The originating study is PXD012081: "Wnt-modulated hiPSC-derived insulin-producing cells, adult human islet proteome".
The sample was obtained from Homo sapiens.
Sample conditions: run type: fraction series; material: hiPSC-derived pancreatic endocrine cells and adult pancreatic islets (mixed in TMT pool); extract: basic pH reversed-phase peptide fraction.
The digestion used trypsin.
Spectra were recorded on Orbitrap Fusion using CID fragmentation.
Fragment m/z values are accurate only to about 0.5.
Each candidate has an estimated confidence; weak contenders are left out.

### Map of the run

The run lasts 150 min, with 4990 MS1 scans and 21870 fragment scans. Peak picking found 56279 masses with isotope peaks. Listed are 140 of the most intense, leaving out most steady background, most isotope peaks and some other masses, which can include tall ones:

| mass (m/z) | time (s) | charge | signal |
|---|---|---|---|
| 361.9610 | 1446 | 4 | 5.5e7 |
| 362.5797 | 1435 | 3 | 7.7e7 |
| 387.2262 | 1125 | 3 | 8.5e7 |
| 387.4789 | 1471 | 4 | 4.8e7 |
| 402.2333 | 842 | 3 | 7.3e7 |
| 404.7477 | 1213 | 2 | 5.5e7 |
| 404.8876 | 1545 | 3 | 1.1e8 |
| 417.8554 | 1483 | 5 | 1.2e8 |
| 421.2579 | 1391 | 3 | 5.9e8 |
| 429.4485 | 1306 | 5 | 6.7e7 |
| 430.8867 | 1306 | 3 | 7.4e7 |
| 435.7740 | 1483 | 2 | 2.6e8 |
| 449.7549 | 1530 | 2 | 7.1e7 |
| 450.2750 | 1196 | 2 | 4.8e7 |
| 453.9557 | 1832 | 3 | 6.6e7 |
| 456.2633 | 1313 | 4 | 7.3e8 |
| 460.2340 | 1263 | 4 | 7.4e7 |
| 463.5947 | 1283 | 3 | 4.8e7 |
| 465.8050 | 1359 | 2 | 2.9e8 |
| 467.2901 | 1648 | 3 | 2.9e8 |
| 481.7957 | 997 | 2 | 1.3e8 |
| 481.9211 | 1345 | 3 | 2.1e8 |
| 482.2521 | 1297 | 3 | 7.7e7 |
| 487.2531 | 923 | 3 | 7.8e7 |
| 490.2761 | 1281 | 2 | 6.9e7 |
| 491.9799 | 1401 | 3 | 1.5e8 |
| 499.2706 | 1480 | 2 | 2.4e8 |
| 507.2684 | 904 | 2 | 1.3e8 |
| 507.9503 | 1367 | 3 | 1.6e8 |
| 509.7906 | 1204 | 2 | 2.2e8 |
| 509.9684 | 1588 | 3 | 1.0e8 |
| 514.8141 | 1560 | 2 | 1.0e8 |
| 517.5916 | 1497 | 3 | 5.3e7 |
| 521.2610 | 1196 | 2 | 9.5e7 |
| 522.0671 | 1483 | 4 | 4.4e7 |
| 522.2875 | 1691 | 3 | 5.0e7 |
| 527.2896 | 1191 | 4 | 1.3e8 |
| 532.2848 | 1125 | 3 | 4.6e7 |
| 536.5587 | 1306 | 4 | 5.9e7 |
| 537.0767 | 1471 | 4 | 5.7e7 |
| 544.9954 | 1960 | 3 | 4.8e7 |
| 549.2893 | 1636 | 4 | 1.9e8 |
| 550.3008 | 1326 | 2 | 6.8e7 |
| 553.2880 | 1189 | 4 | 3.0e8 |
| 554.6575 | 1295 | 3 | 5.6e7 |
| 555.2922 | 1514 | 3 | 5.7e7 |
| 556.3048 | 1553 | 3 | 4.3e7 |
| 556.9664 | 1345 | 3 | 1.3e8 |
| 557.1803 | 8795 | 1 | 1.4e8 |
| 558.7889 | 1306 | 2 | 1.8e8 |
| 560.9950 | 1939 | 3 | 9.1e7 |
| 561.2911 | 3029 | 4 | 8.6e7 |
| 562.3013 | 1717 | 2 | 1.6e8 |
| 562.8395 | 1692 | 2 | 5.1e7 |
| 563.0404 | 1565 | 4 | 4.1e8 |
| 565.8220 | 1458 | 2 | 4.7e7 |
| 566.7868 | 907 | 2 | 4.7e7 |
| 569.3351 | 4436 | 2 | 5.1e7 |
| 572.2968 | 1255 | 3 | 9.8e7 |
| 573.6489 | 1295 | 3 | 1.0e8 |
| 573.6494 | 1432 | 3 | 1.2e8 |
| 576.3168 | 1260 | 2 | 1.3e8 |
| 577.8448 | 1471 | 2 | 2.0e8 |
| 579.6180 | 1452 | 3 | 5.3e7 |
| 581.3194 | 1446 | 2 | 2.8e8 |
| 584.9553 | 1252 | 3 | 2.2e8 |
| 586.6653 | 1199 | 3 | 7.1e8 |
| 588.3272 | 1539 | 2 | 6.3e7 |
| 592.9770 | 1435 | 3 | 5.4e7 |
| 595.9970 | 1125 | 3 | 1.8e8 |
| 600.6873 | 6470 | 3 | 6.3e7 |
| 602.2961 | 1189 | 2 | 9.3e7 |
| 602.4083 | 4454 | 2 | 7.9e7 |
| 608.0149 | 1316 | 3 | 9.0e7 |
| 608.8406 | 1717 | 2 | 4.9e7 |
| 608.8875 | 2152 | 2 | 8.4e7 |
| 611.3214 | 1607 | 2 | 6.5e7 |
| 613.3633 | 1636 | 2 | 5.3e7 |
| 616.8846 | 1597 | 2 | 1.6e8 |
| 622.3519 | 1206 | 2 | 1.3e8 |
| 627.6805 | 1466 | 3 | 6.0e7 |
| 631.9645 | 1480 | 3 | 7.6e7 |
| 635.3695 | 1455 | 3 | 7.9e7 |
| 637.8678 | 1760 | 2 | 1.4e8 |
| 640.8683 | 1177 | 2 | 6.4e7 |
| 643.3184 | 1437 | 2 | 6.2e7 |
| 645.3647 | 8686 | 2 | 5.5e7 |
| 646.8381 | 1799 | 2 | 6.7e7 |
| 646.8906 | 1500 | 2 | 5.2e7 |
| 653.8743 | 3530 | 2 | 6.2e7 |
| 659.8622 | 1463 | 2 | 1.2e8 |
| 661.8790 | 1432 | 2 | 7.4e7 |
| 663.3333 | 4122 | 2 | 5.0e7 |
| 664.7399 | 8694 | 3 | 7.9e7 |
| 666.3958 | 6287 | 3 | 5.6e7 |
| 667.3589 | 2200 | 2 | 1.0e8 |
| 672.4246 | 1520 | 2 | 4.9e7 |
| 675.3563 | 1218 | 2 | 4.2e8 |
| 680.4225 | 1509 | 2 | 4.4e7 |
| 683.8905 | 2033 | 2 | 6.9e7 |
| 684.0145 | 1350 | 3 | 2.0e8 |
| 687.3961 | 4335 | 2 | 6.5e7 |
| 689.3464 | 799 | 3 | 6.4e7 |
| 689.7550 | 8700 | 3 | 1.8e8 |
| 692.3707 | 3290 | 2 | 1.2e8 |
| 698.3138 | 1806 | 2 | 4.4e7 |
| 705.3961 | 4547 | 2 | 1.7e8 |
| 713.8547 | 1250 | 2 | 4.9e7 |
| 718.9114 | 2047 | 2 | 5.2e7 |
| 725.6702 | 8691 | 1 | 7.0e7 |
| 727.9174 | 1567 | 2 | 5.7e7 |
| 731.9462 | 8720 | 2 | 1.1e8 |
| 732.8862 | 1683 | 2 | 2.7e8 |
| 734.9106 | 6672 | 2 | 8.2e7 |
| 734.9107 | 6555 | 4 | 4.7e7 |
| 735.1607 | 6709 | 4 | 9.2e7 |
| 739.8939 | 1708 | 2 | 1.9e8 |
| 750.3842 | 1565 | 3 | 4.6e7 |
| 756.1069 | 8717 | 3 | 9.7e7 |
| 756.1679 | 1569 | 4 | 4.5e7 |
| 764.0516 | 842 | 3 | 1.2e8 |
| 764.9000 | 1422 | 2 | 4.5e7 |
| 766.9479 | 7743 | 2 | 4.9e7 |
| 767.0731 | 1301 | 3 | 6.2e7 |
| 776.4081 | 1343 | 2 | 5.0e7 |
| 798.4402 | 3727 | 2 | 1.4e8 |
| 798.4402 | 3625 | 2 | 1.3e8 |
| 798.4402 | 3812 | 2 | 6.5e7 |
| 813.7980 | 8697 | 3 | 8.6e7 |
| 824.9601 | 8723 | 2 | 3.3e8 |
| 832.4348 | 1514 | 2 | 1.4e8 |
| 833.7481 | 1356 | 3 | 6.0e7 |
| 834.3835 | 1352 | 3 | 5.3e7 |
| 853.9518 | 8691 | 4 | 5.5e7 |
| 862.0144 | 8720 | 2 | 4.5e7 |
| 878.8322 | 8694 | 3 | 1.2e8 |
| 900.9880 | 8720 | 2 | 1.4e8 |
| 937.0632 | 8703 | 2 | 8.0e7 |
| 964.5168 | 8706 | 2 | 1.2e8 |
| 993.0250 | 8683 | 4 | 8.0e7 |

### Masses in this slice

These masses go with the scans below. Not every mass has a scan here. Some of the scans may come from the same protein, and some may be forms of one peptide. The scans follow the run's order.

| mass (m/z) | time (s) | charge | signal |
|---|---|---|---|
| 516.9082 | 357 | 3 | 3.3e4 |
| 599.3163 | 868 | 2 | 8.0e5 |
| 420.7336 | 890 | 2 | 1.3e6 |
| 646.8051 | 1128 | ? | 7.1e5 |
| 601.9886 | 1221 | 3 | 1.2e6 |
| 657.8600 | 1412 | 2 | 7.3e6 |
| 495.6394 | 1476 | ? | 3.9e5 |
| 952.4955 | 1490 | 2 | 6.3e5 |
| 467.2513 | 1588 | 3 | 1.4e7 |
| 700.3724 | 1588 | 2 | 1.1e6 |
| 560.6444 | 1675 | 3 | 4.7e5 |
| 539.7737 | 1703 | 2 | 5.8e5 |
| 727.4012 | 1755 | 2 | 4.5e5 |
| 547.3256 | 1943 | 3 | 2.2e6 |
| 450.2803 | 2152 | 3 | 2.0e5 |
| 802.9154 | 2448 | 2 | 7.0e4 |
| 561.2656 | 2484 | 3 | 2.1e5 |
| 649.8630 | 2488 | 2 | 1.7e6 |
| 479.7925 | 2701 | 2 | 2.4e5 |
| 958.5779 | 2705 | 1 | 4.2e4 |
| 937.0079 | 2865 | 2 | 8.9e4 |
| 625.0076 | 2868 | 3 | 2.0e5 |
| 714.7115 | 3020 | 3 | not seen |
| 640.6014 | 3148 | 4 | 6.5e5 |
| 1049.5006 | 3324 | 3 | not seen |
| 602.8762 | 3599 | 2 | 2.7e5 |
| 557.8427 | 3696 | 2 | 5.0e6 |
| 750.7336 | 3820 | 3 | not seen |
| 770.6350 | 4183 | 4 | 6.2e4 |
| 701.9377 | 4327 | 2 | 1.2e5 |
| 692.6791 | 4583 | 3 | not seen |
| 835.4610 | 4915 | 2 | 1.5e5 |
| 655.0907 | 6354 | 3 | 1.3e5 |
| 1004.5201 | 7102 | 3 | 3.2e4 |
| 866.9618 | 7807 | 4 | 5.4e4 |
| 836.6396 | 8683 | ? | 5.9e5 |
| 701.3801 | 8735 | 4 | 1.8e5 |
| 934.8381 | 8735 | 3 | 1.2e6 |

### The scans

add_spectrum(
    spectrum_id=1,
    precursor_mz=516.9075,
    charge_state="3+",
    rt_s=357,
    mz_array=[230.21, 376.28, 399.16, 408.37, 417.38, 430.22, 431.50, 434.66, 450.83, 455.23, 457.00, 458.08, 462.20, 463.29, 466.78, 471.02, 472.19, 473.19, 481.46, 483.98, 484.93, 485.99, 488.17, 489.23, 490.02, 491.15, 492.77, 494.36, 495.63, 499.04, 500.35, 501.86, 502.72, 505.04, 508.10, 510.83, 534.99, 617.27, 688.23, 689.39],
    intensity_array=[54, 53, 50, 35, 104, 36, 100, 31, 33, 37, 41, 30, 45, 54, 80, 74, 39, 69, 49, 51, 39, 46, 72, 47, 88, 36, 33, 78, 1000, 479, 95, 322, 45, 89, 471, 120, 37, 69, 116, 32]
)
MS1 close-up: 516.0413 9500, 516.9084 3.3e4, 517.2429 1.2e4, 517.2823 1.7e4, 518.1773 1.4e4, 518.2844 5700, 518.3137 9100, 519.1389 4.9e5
Candidates, best first:
#1 [TMT6plex]-EMM[Oxidation]SHAEGQQR [likely]
#2 [TMT6plex]-EM[Oxidation]MSHAEGQQR [unlikely]
The site of the modification is ambiguous.
Source protein: Oxysterol-binding protein-related protein 11 (OSBPL11, Q9BXB4)
Fragment ions under the best match:
b5++: 431.50
a2: 462.20
b6++: 466.78
y4: 488.17
precursor-H2O+++: 510.83
y5: 617.27
y6: 688.23
y6 iso1: 689.39

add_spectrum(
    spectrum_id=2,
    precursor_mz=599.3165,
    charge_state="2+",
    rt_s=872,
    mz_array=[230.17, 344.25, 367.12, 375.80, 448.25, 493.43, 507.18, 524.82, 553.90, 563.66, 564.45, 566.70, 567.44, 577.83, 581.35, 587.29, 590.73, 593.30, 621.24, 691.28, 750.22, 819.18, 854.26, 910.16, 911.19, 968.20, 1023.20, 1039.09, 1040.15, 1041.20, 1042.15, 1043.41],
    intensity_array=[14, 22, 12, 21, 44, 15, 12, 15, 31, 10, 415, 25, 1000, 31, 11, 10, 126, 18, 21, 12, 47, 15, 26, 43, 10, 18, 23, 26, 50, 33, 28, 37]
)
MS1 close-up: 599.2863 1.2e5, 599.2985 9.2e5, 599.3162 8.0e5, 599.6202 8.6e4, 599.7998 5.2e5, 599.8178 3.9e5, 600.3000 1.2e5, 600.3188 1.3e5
Candidates, best first:
#1 [TMT6plex]-QYM[Oxidation]QLGGR [possible]
#2 [TMT6plex]-GSGYRC[Carbamidomethyl]IR [unlikely]
Different peptides fit this precursor.
Source protein: Surfeit locus protein 4 (SURF4, O15260), if the peptide is right
Fragment ions under the best match: nothing assigned

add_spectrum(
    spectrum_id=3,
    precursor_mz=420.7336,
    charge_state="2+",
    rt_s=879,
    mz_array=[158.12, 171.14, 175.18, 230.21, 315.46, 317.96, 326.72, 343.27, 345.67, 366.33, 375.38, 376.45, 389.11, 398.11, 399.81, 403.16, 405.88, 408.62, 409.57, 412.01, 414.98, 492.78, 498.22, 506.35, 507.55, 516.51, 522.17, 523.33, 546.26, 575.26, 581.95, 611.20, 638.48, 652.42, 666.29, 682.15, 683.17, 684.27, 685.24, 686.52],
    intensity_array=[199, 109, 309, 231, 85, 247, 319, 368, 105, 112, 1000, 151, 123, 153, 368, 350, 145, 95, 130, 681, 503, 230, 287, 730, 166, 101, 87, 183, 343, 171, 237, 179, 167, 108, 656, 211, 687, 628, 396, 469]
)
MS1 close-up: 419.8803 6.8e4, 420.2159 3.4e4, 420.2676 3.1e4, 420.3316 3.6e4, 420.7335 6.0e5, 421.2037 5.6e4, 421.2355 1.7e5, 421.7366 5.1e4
Candidates, best first: no confident match

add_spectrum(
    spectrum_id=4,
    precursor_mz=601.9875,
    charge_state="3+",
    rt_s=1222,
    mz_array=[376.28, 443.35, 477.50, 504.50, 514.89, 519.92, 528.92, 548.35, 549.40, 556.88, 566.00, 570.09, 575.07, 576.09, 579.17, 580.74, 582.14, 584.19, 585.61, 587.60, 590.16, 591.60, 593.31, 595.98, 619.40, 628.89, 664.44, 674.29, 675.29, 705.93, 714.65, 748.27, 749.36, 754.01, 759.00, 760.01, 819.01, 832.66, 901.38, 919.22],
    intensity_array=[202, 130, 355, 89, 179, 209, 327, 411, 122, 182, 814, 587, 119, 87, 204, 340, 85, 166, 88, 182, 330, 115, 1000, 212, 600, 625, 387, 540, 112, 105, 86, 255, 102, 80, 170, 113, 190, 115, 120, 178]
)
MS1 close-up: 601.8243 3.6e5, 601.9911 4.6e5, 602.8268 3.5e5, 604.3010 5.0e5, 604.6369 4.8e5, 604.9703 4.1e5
Candidates, best first:
#1 [TMT6plex]-DLTDTGSHEAATK[TMT6plex] [confident]
Source protein: Dehydrogenase/reductase SDR family member 7 (DHRS7, Q9Y394)
Fragment ions:
y1: 376.28
y6++: 443.35
y2: 477.50
b8-H2O++: 519.92
b8++: 528.92
y3: 548.35
y3 iso1: 549.40
y9++: 566.00
b9++: 593.31
precursor-H2O+++: 595.98
y4: 619.40
b10++: 628.89
b11++: 664.44
b4 or y11++: 674.29
b12-H2O++: 705.93
y5: 748.27
y5 iso1: 749.36

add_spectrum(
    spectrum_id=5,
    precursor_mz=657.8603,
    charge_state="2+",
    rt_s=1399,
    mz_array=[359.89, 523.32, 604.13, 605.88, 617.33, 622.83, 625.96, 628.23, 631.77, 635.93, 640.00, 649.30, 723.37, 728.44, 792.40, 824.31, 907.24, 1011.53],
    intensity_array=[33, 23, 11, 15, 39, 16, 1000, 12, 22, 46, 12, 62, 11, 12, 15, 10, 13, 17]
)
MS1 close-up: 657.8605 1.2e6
Candidates, best first:
#1 [TMT6plex]-M[Oxidation]NTAEFK[TMT6plex] [possible]
#2 [TMT6plex]-NM[Oxidation]TAEFK[TMT6plex] [unlikely]
Different peptides fit this precursor.
Fragment ions under the best match:
y2: 523.32
b5: 792.40

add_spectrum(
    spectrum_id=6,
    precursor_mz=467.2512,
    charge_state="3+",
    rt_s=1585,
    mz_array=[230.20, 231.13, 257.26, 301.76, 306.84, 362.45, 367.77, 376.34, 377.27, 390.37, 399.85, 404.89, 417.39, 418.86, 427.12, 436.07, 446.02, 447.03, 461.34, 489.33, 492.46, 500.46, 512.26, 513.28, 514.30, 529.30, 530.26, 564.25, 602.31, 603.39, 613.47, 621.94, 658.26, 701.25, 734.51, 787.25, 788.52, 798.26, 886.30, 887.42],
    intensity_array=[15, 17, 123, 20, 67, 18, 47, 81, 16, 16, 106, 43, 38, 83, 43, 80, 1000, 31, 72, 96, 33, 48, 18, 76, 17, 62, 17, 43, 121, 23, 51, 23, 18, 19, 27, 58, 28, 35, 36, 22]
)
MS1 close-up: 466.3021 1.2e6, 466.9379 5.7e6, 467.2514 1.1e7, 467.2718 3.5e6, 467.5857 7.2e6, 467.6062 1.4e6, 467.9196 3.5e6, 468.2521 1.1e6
Candidates, best first:
#1 [TMT6plex]-C[Carbamidomethyl]VLPHM[Oxidation]IER [confident]
Source protein: Dehydrogenase/reductase SDR family member 7 (DHRS7, Q9Y394)
Fragment ions:
y6++: 399.85
y3: 417.39
b5++: 418.86
b2: 489.33
b6++: 492.46
y4: 564.25
b3: 602.31
b3 iso1: 603.39
b8++: 613.47
y6: 798.26

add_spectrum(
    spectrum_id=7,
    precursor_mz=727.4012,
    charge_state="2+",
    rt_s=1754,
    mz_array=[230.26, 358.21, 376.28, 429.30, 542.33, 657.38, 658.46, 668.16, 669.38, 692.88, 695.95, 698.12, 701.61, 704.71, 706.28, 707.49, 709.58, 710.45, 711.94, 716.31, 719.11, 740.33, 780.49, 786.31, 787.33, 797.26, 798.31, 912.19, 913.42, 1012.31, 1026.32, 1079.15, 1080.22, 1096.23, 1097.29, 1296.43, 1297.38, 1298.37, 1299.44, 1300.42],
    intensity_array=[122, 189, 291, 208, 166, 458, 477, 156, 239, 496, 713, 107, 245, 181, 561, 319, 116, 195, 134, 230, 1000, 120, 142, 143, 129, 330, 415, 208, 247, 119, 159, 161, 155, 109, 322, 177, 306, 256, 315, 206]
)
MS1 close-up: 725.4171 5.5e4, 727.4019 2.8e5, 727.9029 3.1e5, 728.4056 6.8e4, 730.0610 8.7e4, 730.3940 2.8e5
Candidates, best first:
#1 [TMT6plex]-QAIN[Deamidated]EYEK[TMT6plex] [confident]
Source protein: Microtubule-associated protein 9 (MAP9, Q49MG5)
Fragment ions:
b1: 358.21
y1: 376.28
b2: 429.30
b3: 542.33
b4: 657.38
y4-NH3: 780.49
b5: 786.31
y4: 797.26

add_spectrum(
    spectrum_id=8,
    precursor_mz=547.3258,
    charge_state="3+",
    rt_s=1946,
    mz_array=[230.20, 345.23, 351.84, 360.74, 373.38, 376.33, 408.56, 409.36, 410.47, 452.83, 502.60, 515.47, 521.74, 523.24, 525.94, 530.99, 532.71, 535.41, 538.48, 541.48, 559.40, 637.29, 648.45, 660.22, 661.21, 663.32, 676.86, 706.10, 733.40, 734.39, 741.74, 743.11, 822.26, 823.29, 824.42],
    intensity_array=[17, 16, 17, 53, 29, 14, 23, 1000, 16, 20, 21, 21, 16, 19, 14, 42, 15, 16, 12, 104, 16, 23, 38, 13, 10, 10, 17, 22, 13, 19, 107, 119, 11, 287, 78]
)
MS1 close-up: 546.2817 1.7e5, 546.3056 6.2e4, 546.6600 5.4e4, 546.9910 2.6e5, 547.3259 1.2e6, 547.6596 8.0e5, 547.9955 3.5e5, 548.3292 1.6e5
Candidates, best first:
#1 [TMT6plex]-DK[TMT6plex]N[Deamidated]SVNFK[TMT6plex] [confident]
Source protein: X-ray repair cross-complementing protein 6 (XRCC6, P12956)
Fragment ions:
b3++: 409.36
b5++: 502.60
precursor-H2O+++: 541.48
y3: 637.29
y7++: 648.45
y5: 823.29
y5 iso1: 824.42

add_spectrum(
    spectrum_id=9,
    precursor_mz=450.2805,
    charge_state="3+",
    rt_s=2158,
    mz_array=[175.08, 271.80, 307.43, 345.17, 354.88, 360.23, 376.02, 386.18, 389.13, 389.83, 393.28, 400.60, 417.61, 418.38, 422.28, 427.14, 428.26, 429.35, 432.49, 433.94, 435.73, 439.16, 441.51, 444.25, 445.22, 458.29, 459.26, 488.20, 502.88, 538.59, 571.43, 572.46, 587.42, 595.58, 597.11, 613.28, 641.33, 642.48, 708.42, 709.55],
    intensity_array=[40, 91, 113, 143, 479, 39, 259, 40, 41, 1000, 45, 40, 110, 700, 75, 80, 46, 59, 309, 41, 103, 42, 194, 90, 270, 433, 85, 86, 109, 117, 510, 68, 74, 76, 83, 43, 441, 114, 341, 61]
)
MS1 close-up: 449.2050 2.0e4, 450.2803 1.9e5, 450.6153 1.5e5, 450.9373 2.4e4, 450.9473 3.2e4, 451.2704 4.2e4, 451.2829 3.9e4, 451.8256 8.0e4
Candidates, best first:
#1 [TMT6plex]-SQPVHILAVR [confident]
Source protein: Growth factor receptor-bound protein 10 (GRB10, Q13322)
Fragment ions:
y1: 175.08
b3++: 271.80
y3: 345.17
y6++: 354.88
b5++: 389.83
b2-H2O: 427.14
b2: 445.22
y4: 458.29
y4 iso1: 459.26
b7++: 502.88
b8++: 538.59
y5: 571.43
y5 iso1: 572.46
b4: 641.33
b4 iso1: 642.48
y6: 708.42
y6 iso1: 709.55

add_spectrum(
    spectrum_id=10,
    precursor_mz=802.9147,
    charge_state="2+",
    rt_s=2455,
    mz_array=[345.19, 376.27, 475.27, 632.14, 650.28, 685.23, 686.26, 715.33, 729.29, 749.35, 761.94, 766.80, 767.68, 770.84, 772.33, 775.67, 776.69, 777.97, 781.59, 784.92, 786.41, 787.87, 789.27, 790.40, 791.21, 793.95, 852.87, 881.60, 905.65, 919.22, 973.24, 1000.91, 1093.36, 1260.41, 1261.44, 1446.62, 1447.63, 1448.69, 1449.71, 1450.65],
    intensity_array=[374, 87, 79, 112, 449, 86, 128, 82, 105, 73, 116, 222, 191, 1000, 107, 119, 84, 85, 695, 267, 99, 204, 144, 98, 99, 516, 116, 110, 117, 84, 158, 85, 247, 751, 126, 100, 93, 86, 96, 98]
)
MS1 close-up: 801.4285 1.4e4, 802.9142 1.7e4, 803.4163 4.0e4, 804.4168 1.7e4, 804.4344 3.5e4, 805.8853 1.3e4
Candidates, best first:
#1 [TMT6plex]-N[Deamidated]SAEGTEYFK[TMT6plex] [probable]
Source protein: WASH complex subunit 4 (WASHC4, Q2M389)
Fragment ions:
b1: 345.19
y1: 376.27
a3: 475.27
b4: 632.14
y3: 686.26
b6-H2O: 772.33
precursor-H2O++: 793.95
b7: 919.22
y6: 973.24
y9: 1260.41
y9 iso1: 1261.44

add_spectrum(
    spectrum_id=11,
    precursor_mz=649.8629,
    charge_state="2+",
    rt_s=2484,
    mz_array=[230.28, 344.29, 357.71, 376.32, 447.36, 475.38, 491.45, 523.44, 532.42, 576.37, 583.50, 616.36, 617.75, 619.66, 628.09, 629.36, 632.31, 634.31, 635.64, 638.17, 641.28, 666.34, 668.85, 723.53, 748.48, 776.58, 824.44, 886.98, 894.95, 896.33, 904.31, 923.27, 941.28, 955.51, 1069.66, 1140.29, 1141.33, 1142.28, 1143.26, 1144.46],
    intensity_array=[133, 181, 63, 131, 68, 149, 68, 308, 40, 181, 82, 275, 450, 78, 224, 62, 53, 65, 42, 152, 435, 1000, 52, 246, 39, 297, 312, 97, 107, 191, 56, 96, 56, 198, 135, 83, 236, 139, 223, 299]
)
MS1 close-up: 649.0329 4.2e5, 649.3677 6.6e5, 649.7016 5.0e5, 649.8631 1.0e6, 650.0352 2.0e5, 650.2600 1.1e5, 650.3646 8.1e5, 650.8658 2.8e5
Candidates, best first:
#1 [TMT6plex]-NMTAEFK[TMT6plex] [confident]
Source protein: Ribosomal RNA processing protein 1 homolog B (RRP1B, Q14684)
Fragment ions:
b1: 344.29
y1: 376.32
a2: 447.36
b2: 475.38
y2: 523.44
b3: 576.37
b4-H2O: 629.36
y3-H2O: 634.31
precursor-H2O++: 641.28
y4: 723.53
a5: 748.48
b5: 776.58
y5: 824.44
y6: 955.51

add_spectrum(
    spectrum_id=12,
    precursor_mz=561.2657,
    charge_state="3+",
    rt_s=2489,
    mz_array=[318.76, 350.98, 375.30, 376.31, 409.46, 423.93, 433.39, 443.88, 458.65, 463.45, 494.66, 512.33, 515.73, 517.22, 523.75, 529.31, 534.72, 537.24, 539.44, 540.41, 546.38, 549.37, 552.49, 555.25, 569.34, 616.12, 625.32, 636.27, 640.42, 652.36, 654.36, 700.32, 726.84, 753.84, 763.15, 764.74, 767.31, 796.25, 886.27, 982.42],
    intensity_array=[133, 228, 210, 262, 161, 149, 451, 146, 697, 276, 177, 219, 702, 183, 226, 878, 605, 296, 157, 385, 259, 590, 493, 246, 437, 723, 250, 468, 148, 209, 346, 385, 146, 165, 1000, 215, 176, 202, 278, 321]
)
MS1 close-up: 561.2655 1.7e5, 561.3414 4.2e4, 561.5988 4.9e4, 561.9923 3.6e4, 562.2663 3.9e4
Candidates, best first:
#1 [TMT6plex]-C[Carbamidomethyl]FVC[Carbamidomethyl]GEMGHLSR [confident]
Source protein: Zinc finger CCHC domain-containing protein 9 (ZCCHC9, Q8N567)
Fragment ions:
b3++: 318.76
y6++: 350.98
y3: 375.30
y8++: 443.88
y4: 512.33
y9++: 523.75
b2: 537.24
precursor-H2O+++: 555.25
y5: 569.34
b3: 636.27
b9++: 654.36
y6: 700.32
b4: 796.25
y8: 886.27
b6: 982.42

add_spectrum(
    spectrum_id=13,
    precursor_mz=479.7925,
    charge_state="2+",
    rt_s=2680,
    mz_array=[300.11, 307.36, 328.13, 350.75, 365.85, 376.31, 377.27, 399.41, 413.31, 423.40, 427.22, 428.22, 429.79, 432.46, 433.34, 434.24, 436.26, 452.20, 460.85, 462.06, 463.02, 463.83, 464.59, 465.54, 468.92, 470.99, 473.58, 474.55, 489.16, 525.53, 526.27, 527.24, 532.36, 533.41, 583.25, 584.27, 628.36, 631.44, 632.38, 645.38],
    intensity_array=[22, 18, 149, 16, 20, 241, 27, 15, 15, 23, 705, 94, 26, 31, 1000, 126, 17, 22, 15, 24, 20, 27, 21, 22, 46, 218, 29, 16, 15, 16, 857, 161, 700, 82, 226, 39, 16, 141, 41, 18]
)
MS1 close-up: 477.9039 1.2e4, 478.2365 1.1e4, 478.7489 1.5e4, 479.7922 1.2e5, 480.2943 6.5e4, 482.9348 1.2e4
Candidates, best first:
#1 [Acetyl]-ADVVVGK[TMT6plex] [confident]
Source protein: Chromatin accessibility complex protein 1 (CHRAC1, Q9NRG0)
Fragment ions:
a3: 300.11
b3: 328.13
y1: 376.31
y1 iso1: 377.27
y6++: 423.40
b4: 427.22
b4 iso1: 428.22
y2: 433.34
y2 iso1: 434.24
precursor-H2O++: 470.99
b5: 526.27
b5 iso1: 527.24
y3: 532.36
y3 iso1: 533.41
b6: 583.25
b6 iso1: 584.27
y4: 631.44
y4 iso1: 632.38

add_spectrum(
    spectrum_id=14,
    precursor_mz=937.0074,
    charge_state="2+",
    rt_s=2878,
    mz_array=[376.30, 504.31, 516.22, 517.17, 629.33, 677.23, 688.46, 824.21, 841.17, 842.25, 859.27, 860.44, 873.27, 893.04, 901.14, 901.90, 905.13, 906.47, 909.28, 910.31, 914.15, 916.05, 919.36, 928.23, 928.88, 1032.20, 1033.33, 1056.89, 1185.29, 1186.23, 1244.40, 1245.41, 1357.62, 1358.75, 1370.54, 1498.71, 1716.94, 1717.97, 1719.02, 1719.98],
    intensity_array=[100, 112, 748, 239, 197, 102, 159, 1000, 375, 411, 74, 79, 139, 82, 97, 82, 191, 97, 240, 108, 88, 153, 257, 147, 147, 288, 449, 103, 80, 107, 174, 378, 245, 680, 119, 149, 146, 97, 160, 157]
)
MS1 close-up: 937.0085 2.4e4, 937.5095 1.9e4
Candidates, best first:
#1 [TMT6plex]-GGGDLPN[Deamidated]SQEALQK[TMT6plex] [probable]
Source protein: Putative hydrolase DDAH2 (DDAH2, O95865)
Fragment ions:
y1: 376.30
y2: 504.31
b4: 516.22
b4 iso1: 517.17
b5: 629.33
y4: 688.46
b7-NH3: 824.21
b7: 841.17
b10: 1185.29
y9: 1244.40
y10: 1357.62

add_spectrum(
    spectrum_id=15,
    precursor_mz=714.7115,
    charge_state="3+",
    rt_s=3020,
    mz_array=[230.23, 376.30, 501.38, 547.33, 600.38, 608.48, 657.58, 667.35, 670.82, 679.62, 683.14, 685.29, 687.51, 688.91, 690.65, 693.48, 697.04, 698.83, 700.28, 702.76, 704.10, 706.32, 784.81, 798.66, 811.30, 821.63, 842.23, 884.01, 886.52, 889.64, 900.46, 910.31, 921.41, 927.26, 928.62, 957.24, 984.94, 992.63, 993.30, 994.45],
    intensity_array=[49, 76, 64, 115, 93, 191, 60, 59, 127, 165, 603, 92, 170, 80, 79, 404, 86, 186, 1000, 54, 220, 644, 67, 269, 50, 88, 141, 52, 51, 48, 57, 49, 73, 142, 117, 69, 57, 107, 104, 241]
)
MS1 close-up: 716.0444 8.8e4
Candidates, best first:
#1 [TMT6plex]-AAEVVASAMRPGPESPSTR [confident]
Source protein: Isoform 2 of AP-4 complex accessory subunit Tepsin (TEPSIN, Q96N21-2)
Fragment ions:
b3: 501.38
y5: 547.33
b4: 600.38
b12++: 685.29
b14++: 798.66
y16++: 821.63
b15++: 842.23
y18++: 921.41
y9: 927.26
b8: 928.62

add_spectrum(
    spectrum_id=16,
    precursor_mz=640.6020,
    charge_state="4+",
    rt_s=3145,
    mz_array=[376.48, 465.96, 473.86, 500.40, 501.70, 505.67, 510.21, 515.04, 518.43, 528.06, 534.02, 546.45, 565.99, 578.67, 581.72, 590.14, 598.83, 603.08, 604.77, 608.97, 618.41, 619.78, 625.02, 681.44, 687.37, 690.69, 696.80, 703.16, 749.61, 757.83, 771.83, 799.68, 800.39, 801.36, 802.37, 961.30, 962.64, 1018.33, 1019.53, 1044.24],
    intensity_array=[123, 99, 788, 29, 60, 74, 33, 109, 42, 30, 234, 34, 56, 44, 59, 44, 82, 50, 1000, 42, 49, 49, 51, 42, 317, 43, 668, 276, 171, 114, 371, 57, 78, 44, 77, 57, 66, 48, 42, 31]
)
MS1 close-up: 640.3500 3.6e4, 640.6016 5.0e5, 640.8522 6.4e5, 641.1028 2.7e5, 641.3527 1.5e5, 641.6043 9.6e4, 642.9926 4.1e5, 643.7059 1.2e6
Candidates, best first:
#1 [TMT6plex]-TLK[TMT6plex]EAC[Carbamidomethyl]DQHGPDLYPK[TMT6plex] [confident]
Source protein: Oxygen-dependent coproporphyrinogen-III oxidase, mitochondrial (CPOX, P36551)
Fragment ions:
y1: 376.48
b4++: 465.96
b10+++: 534.02
y8++: 578.67
b12+++: 604.77
b14+++: 696.80
b8++: 703.16
y4: 749.61
b9++: 771.83
b13++: 962.64
b14++: 1044.24

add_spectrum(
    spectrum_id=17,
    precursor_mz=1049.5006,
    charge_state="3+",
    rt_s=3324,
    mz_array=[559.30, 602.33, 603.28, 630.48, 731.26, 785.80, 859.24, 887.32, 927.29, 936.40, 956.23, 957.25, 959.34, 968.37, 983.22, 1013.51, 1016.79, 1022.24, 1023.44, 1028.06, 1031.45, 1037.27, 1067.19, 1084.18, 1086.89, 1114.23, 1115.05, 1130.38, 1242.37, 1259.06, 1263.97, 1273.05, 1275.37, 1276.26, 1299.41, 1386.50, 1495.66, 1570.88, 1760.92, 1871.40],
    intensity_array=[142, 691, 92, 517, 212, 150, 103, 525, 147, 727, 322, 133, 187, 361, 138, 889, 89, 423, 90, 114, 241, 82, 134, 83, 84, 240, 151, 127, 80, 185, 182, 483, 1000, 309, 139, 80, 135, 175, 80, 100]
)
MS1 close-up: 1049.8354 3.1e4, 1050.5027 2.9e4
Candidates, best first:
#1 [TMT6plex]-VTEAPC[Carbamidomethyl]YPGAPSTEASGQTGPQEPTSARA [probable]
Source protein: Alpha-taxilin (TXLNA, P40222)
Fragment ions:
b3: 559.30
y6: 602.33
y6 iso1: 603.28
b4: 630.48
y7: 731.26
y8: 859.24
b6: 887.32
y19-H2O++: 927.29
y19++: 936.40
y9: 956.23
y9 iso1: 957.25
y10: 1013.51
b18++: 1016.79
b19++: 1067.19
b20-H2O++: 1086.89
y11: 1114.23
y11 iso1: 1115.05
y23++: 1130.38
y12: 1242.37
y25++: 1259.06
b23-H2O++: 1263.97
b23++: 1273.05
b10: 1275.37
b10 iso1: 1276.26
y13: 1299.41
y14: 1386.50
b15: 1760.92

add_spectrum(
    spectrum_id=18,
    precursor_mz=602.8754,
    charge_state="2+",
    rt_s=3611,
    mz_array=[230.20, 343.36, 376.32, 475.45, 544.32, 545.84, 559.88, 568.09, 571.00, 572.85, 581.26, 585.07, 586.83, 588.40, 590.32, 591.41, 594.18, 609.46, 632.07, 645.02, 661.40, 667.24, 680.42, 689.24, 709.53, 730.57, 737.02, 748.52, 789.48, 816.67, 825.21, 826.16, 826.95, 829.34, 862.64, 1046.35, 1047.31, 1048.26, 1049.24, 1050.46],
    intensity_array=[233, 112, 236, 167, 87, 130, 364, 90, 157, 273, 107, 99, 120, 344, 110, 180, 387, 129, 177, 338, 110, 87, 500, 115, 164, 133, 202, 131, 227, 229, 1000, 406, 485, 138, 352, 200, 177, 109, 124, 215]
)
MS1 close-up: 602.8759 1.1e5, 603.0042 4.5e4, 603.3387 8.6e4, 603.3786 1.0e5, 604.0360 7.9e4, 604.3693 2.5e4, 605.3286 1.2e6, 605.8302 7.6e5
Candidates, best first: no peptide assigned

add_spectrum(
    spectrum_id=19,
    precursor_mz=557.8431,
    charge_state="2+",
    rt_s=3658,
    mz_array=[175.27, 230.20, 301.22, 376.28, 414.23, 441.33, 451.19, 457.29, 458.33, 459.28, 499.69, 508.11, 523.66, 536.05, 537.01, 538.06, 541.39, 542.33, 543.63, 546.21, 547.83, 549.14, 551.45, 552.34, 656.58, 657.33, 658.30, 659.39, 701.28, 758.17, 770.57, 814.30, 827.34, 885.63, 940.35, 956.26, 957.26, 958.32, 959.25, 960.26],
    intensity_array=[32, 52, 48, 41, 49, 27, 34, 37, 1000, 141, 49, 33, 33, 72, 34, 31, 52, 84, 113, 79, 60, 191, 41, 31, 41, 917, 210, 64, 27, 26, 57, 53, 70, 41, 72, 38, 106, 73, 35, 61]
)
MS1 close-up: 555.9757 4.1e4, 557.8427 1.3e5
Candidates, best first:
#1 [TMT6plex]-ALQDLGLR [confident]
Source protein: Putative hydrolase DDAH2 (DDAH2, O95865)
Fragment ions:
y1: 175.27
b1: 301.22
b2: 414.23
y4-NH3: 441.33
y4: 458.33
y4 iso1: 459.28
b3: 542.33
precursor-H2O++: 549.14
b4: 657.33
b4 iso1: 658.30
y6: 701.28
b5: 770.57
y7: 814.30
b6: 827.34
b7: 940.35

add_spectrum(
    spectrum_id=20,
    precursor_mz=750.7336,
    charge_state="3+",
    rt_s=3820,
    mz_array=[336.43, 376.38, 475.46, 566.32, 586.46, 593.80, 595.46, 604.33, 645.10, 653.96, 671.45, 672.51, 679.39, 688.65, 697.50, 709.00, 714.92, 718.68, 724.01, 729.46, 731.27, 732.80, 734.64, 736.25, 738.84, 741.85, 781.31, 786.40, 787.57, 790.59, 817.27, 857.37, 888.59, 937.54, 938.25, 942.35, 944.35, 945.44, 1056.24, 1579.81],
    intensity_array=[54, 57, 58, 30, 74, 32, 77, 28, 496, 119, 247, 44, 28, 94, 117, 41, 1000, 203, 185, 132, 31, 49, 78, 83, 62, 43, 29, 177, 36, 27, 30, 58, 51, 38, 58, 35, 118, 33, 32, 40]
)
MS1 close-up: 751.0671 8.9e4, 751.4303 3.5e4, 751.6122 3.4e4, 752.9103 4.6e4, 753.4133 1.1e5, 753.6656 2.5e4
Candidates, best first:
#1 [TMT6plex]-TSNGDLSDSTVSADPVVK[TMT6plex] [probable]
Source protein: WASH complex subunit 4 (WASHC4, Q2M389)
Fragment ions:
y4++: 336.43
y1: 376.38
y2: 475.46
b10-H2O++: 595.46
b10++: 604.33
b11-H2O++: 645.10
b11++: 653.96
y4: 671.45
y4 iso1: 672.51
b12++: 697.50
b13-H2O++: 724.01
b13++: 732.80
b14-H2O++: 781.31
y5: 786.40
y5 iso1: 787.57
b14++: 790.59
b6: 817.27
y6: 857.37
b16++: 888.59
b17++: 938.25
y7: 944.35
y7 iso1: 945.44
b14: 1579.81

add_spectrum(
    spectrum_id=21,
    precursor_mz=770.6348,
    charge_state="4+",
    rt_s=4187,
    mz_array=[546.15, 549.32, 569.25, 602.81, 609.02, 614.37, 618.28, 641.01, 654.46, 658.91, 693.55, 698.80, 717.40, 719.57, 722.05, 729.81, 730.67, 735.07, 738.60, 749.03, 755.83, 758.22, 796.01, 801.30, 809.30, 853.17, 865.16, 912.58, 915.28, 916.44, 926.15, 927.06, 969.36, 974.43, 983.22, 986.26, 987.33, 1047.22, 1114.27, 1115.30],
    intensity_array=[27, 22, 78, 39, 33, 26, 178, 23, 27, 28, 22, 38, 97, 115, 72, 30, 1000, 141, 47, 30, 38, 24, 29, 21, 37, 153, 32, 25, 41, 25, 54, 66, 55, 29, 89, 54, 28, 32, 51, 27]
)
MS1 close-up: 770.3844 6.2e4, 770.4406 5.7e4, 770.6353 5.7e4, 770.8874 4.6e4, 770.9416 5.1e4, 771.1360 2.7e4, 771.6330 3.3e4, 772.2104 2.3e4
Candidates, best first:
#1 [TMT6plex]-NRPPHVC[Carbamidomethyl]PEC[Carbamidomethyl]GGNFLQANFQTHLR via the M+1 peak [confident]
Source protein: Zinc finger protein 687 (ZNF687, Q8N1G0)
Fragment ions:
a3: 569.25
y6: 801.30
b13++: 853.17
y7: 915.28
y7 iso1: 916.44
b15++: 983.22
y9: 1114.27
y9 iso1: 1115.30

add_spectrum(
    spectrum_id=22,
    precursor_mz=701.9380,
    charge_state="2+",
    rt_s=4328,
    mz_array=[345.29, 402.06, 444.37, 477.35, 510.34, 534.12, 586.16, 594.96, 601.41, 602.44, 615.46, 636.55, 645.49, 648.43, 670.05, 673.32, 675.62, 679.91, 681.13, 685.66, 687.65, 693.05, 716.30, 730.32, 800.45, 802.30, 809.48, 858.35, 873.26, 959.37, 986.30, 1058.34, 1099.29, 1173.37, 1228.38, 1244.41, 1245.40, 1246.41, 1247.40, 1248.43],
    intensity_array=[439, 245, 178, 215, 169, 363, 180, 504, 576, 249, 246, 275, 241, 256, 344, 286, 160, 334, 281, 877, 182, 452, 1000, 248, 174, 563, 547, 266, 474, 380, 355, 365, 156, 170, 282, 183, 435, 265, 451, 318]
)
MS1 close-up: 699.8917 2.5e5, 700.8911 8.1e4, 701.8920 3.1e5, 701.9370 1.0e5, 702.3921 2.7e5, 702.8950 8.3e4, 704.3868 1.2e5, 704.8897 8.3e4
Candidates, best first:
#1 [TMT6plex]-GSVLQEAK[TMT6plex]L [probable]
Source protein: Isoform 1 of Scavenger receptor class B member 1 (SCARB1, Q8WTV0-2) (or a close relative)
Fragment ions:
y4++: 345.29
b4: 586.16
b8++: 636.55
precursor-H2O++: 693.05
y5-NH3: 800.45

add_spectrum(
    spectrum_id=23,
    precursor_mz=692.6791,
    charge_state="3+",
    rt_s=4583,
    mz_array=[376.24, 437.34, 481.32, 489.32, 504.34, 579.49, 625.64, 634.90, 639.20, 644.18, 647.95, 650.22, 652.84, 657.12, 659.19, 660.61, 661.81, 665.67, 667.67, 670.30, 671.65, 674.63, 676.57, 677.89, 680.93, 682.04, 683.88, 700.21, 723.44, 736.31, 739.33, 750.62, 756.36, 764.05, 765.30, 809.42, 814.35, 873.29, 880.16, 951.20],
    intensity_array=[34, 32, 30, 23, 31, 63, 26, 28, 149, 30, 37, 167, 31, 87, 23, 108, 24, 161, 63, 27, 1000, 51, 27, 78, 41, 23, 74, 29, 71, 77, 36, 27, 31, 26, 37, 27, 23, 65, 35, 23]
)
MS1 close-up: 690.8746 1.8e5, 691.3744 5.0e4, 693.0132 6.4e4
Candidates, best first:
#1 [TMT6plex]-DGGLQNM[Oxidation]ELHGMIM[Oxidation]LR [possible]
#2 [TMT6plex]-DGGLQNM[Oxidation]ELHGM[Oxidation]IMLR [possible]
The site of the modification is ambiguous.
Source protein: Coatomer subunit delta (ARCN1, P48444)
Fragment ions under the best match:
y6: 736.31
y13++: 809.42
b6: 814.35

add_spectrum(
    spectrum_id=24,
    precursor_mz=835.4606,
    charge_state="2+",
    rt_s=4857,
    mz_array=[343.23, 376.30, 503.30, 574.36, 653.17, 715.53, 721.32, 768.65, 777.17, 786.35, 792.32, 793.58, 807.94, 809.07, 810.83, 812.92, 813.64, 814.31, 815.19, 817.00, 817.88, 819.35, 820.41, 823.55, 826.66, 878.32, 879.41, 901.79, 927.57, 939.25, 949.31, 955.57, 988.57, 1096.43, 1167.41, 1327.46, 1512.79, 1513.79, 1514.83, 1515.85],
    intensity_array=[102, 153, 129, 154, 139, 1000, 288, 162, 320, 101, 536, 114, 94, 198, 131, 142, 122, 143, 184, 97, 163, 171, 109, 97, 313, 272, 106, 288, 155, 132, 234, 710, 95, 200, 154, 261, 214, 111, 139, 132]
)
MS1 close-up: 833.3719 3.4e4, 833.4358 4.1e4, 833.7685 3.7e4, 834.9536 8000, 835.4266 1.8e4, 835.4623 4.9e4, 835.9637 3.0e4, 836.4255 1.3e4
Candidates, best first:
#1 [TMT6plex]-LC[Carbamidomethyl]AFAYPNQK[TMT6plex] [confident]
Source protein: Developmental pluripotency-associated protein 4 (DPPA4, Q7L190)
Fragment ions:
b1: 343.23
y1: 376.30
b2: 503.30
b3: 574.36
y4: 715.53
b4: 721.32
b5: 792.32
precursor-H2O++: 826.66
y5: 878.32
y5 iso1: 879.41
y6: 949.31
b6: 955.57
y7: 1096.43
y8: 1167.41
y9: 1327.46

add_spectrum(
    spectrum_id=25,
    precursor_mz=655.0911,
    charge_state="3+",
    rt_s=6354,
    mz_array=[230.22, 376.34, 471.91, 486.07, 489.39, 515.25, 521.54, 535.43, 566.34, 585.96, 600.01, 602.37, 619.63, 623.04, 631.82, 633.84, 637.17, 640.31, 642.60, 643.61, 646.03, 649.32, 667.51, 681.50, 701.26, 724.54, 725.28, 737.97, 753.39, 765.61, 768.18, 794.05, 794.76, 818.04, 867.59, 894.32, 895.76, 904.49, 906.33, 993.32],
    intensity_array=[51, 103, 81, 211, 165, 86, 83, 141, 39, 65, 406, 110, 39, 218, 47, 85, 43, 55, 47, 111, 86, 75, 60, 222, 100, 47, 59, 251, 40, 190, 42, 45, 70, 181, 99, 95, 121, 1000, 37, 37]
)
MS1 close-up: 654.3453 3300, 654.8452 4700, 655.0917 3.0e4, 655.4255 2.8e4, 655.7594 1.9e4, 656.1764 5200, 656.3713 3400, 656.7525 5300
Candidates, best first:
#1 [TMT6plex]-VVK[TMT6plex]GQVEYLLK[TMT6plex] [confident]
Source protein: Chromobox protein homolog 5 (CBX5, P45973)
Fragment ions:
y1: 376.34
b5++: 486.07
y2: 489.39
b6++: 535.43
b7++: 600.01
y3: 602.37
precursor-H2O+++: 649.32
b8++: 681.50
b9++: 737.97
y4: 765.61
b10++: 794.76
y10++: 818.04

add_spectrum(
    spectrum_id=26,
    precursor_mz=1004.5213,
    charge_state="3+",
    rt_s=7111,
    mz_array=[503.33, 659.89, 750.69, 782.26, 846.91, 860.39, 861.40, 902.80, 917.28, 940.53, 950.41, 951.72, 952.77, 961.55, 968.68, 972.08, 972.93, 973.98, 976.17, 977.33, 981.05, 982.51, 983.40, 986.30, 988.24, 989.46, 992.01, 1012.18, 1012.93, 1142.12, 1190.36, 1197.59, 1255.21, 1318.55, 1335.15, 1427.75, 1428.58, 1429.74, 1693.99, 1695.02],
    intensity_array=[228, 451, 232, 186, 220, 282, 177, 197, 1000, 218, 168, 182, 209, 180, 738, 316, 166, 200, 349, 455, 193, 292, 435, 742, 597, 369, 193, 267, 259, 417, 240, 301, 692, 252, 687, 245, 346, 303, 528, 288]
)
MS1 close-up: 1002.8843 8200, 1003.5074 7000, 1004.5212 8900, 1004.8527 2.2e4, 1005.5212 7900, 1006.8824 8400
Candidates, best first:
#1 [TMT6plex]-LC[Carbamidomethyl]PESGDSSRPPPPPVVSSFAVSGTVR [probable]
Source protein: Peroxisomal ATPase PEX6 (PEX6, Q13608)
Fragment ions:
b2: 503.33
b10++: 659.89
y15++: 750.69
b15++: 902.80
b16++: 951.72
y19++: 968.68
b7: 988.24
y23++: 1142.12
b21++: 1197.59
y25++: 1255.21
b10: 1318.55
y26++: 1335.15
y17: 1693.99
y17 iso1: 1695.02

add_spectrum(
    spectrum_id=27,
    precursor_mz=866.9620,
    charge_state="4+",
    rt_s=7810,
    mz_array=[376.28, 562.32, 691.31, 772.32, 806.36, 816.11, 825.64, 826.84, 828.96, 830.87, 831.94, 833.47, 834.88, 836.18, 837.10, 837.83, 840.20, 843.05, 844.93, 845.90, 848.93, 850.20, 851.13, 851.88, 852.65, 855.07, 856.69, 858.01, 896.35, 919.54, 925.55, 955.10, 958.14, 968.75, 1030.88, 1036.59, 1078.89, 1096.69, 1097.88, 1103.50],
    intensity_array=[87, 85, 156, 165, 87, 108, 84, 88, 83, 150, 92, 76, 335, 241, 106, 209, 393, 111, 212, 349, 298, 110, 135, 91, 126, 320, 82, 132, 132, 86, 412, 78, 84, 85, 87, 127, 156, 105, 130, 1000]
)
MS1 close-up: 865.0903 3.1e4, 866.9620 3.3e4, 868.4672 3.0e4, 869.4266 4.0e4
Candidates, best first:
#1 [TMT6plex]-ENEVEEVK[TMT6plex]EEGPK[TMT6plex]EMTLDEWK[TMT6plex] [confident]
Source protein: SERPINE1 mRNA-binding protein 1 (SERBP1, Q8NC51)
Fragment ions:
y1: 376.28
y2: 562.32
y3: 691.31
b14+++: 772.32
y4: 806.36
b15+++: 816.11
b10++: 837.83
y11++: 896.35
y5: 919.54
b18+++: 925.55
y18+++: 955.10
b19+++: 968.75

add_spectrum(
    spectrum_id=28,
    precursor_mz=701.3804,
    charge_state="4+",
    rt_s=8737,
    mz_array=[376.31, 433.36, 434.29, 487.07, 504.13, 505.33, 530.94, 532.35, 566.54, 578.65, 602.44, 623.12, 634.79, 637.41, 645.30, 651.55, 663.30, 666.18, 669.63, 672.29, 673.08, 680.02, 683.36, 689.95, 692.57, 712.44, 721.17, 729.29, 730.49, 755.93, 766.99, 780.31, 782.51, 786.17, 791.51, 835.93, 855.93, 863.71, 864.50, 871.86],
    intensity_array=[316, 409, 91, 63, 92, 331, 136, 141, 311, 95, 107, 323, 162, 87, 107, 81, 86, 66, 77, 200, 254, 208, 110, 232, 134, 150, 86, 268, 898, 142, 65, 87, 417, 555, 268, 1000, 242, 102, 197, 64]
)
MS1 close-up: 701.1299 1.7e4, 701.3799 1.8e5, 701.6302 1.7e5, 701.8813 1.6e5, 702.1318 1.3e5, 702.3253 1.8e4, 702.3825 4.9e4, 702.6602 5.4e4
Candidates, best first:
#1 [TMT6plex]-NIPPYFVALVPQEEELDDQK[TMT6plex] [probable]
Source protein: X-ray repair cross-complementing protein 6 (XRCC6, P12956)
Fragment ions:
y1: 376.31
b4: 651.55
b10++: 672.29
b11++: 721.17
y10++: 730.49
y11++: 780.31
y13++: 871.86

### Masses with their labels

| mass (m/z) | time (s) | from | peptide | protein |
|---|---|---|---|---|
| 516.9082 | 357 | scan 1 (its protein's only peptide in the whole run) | [TMT6plex]-EMM[Oxidation]SHAEGQQR (site uncertain) | OSBPL11 (rests on one peptide) |
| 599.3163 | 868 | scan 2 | [TMT6plex]-QYM[Oxidation]QLGGR (uncertain) | SURF4, if the peptide is right |
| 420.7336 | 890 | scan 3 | unknown | - |
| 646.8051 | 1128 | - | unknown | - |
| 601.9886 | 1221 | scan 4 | [TMT6plex]-DLTDTGSHEAATK[TMT6plex] | DHRS7 |
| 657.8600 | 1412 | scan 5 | [TMT6plex]-M[Oxidation]NTAEFK[TMT6plex] (only a guess) | - |
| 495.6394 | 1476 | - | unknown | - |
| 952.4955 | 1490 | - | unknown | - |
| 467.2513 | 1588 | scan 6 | [TMT6plex]-C[Carbamidomethyl]VLPHM[Oxidation]IER | DHRS7 |
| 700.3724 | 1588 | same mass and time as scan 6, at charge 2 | [TMT6plex]-C[Carbamidomethyl]VLPHM[Oxidation]IER | DHRS7 |
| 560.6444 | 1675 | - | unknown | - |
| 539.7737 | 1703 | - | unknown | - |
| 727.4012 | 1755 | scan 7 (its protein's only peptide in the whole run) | [TMT6plex]-QAIN[Deamidated]EYEK[TMT6plex] | MAP9 (rests on one peptide) |
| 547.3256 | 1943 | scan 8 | [TMT6plex]-DK[TMT6plex]N[Deamidated]SVNFK[TMT6plex] | XRCC6 |
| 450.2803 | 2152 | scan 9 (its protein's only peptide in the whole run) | [TMT6plex]-SQPVHILAVR | GRB10 (rests on one peptide) |
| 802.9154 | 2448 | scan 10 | [TMT6plex]-N[Deamidated]SAEGTEYFK[TMT6plex] | WASHC4 |
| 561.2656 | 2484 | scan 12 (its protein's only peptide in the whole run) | [TMT6plex]-C[Carbamidomethyl]FVC[Carbamidomethyl]GEMGHLSR | ZCCHC9 (rests on one peptide) |
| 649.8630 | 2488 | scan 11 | [TMT6plex]-NMTAEFK[TMT6plex] | RRP1B |
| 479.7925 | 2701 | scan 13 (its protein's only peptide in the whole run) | [Acetyl]-ADVVVGK[TMT6plex] | CHRAC1 (rests on one peptide) |
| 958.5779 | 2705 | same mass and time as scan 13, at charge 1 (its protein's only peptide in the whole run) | [Acetyl]-ADVVVGK[TMT6plex] | CHRAC1 (rests on one peptide) |
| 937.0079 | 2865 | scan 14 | [TMT6plex]-GGGDLPN[Deamidated]SQEALQK[TMT6plex] | DDAH2 |
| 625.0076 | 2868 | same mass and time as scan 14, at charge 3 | [TMT6plex]-GGGDLPN[Deamidated]SQEALQK[TMT6plex] | DDAH2 |
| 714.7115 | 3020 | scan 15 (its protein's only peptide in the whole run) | [TMT6plex]-AAEVVASAMRPGPESPSTR | TEPSIN (rests on one peptide) |
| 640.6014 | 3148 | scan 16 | [TMT6plex]-TLK[TMT6plex]EAC[Carbamidomethyl]DQHGPDLYPK[TMT6plex] | CPOX |
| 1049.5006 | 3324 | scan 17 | [TMT6plex]-VTEAPC[Carbamidomethyl]YPGAPSTEASGQTGPQEPTSARA | TXLNA |
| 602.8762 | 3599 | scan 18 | unknown | - |
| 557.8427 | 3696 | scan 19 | [TMT6plex]-ALQDLGLR | DDAH2 |
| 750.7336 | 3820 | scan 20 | [TMT6plex]-TSNGDLSDSTVSADPVVK[TMT6plex] | WASHC4 |
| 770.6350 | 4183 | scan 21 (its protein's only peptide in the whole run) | [TMT6plex]-NRPPHVC[Carbamidomethyl]PEC[Carbamidomethyl]GGNFLQANFQTHLR via the M+1 peak | ZNF687 (rests on one peptide) |
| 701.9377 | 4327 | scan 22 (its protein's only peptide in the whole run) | [TMT6plex]-GSVLQEAK[TMT6plex]L | SCARB1 (or a close relative) (rests on one peptide) |
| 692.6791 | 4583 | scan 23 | [TMT6plex]-DGGLQNM[Oxidation]ELHGMIM[Oxidation]LR (site uncertain) | ARCN1 |
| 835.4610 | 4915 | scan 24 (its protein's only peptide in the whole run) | [TMT6plex]-LC[Carbamidomethyl]AFAYPNQK[TMT6plex] | DPPA4 (rests on one peptide) |
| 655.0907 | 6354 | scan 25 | [TMT6plex]-VVK[TMT6plex]GQVEYLLK[TMT6plex] | CBX5 |
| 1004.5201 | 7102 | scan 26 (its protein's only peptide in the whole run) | [TMT6plex]-LC[Carbamidomethyl]PESGDSSRPPPPPVVSSFAVSGTVR | PEX6 (rests on one peptide) |
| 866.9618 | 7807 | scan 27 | [TMT6plex]-ENEVEEVK[TMT6plex]EEGPK[TMT6plex]EMTLDEWK[TMT6plex] | SERBP1 |
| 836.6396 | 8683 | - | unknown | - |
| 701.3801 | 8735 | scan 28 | [TMT6plex]-NIPPYFVALVPQEEELDDQK[TMT6plex] | XRCC6 |
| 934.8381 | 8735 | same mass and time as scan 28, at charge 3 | [TMT6plex]-NIPPYFVALVPQEEELDDQK[TMT6plex] | XRCC6 |

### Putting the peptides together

- Scans 4 and 6: 2 peptides of Dehydrogenase/reductase SDR family member 7 (DHRS7, Q9Y394). These scans cover residues 111-123 and 172-180 of its 339 residues.
- Scans 8 and 28: 2 peptides of X-ray repair cross-complementing protein 6 (XRCC6, P12956). These scans cover residues 93-100 and 405-424 of its 609 residues.
- Scans 10 and 20: 2 peptides of WASH complex subunit 4 (WASHC4, Q2M389). These scans cover residues 983-992 and 1156-1173 of its 1173 residues.
- Scans 14 and 19: 2 peptides of Putative hydrolase DDAH2 (DDAH2, O95865). These scans cover residues 106-113 and 238-251 of its 285 residues.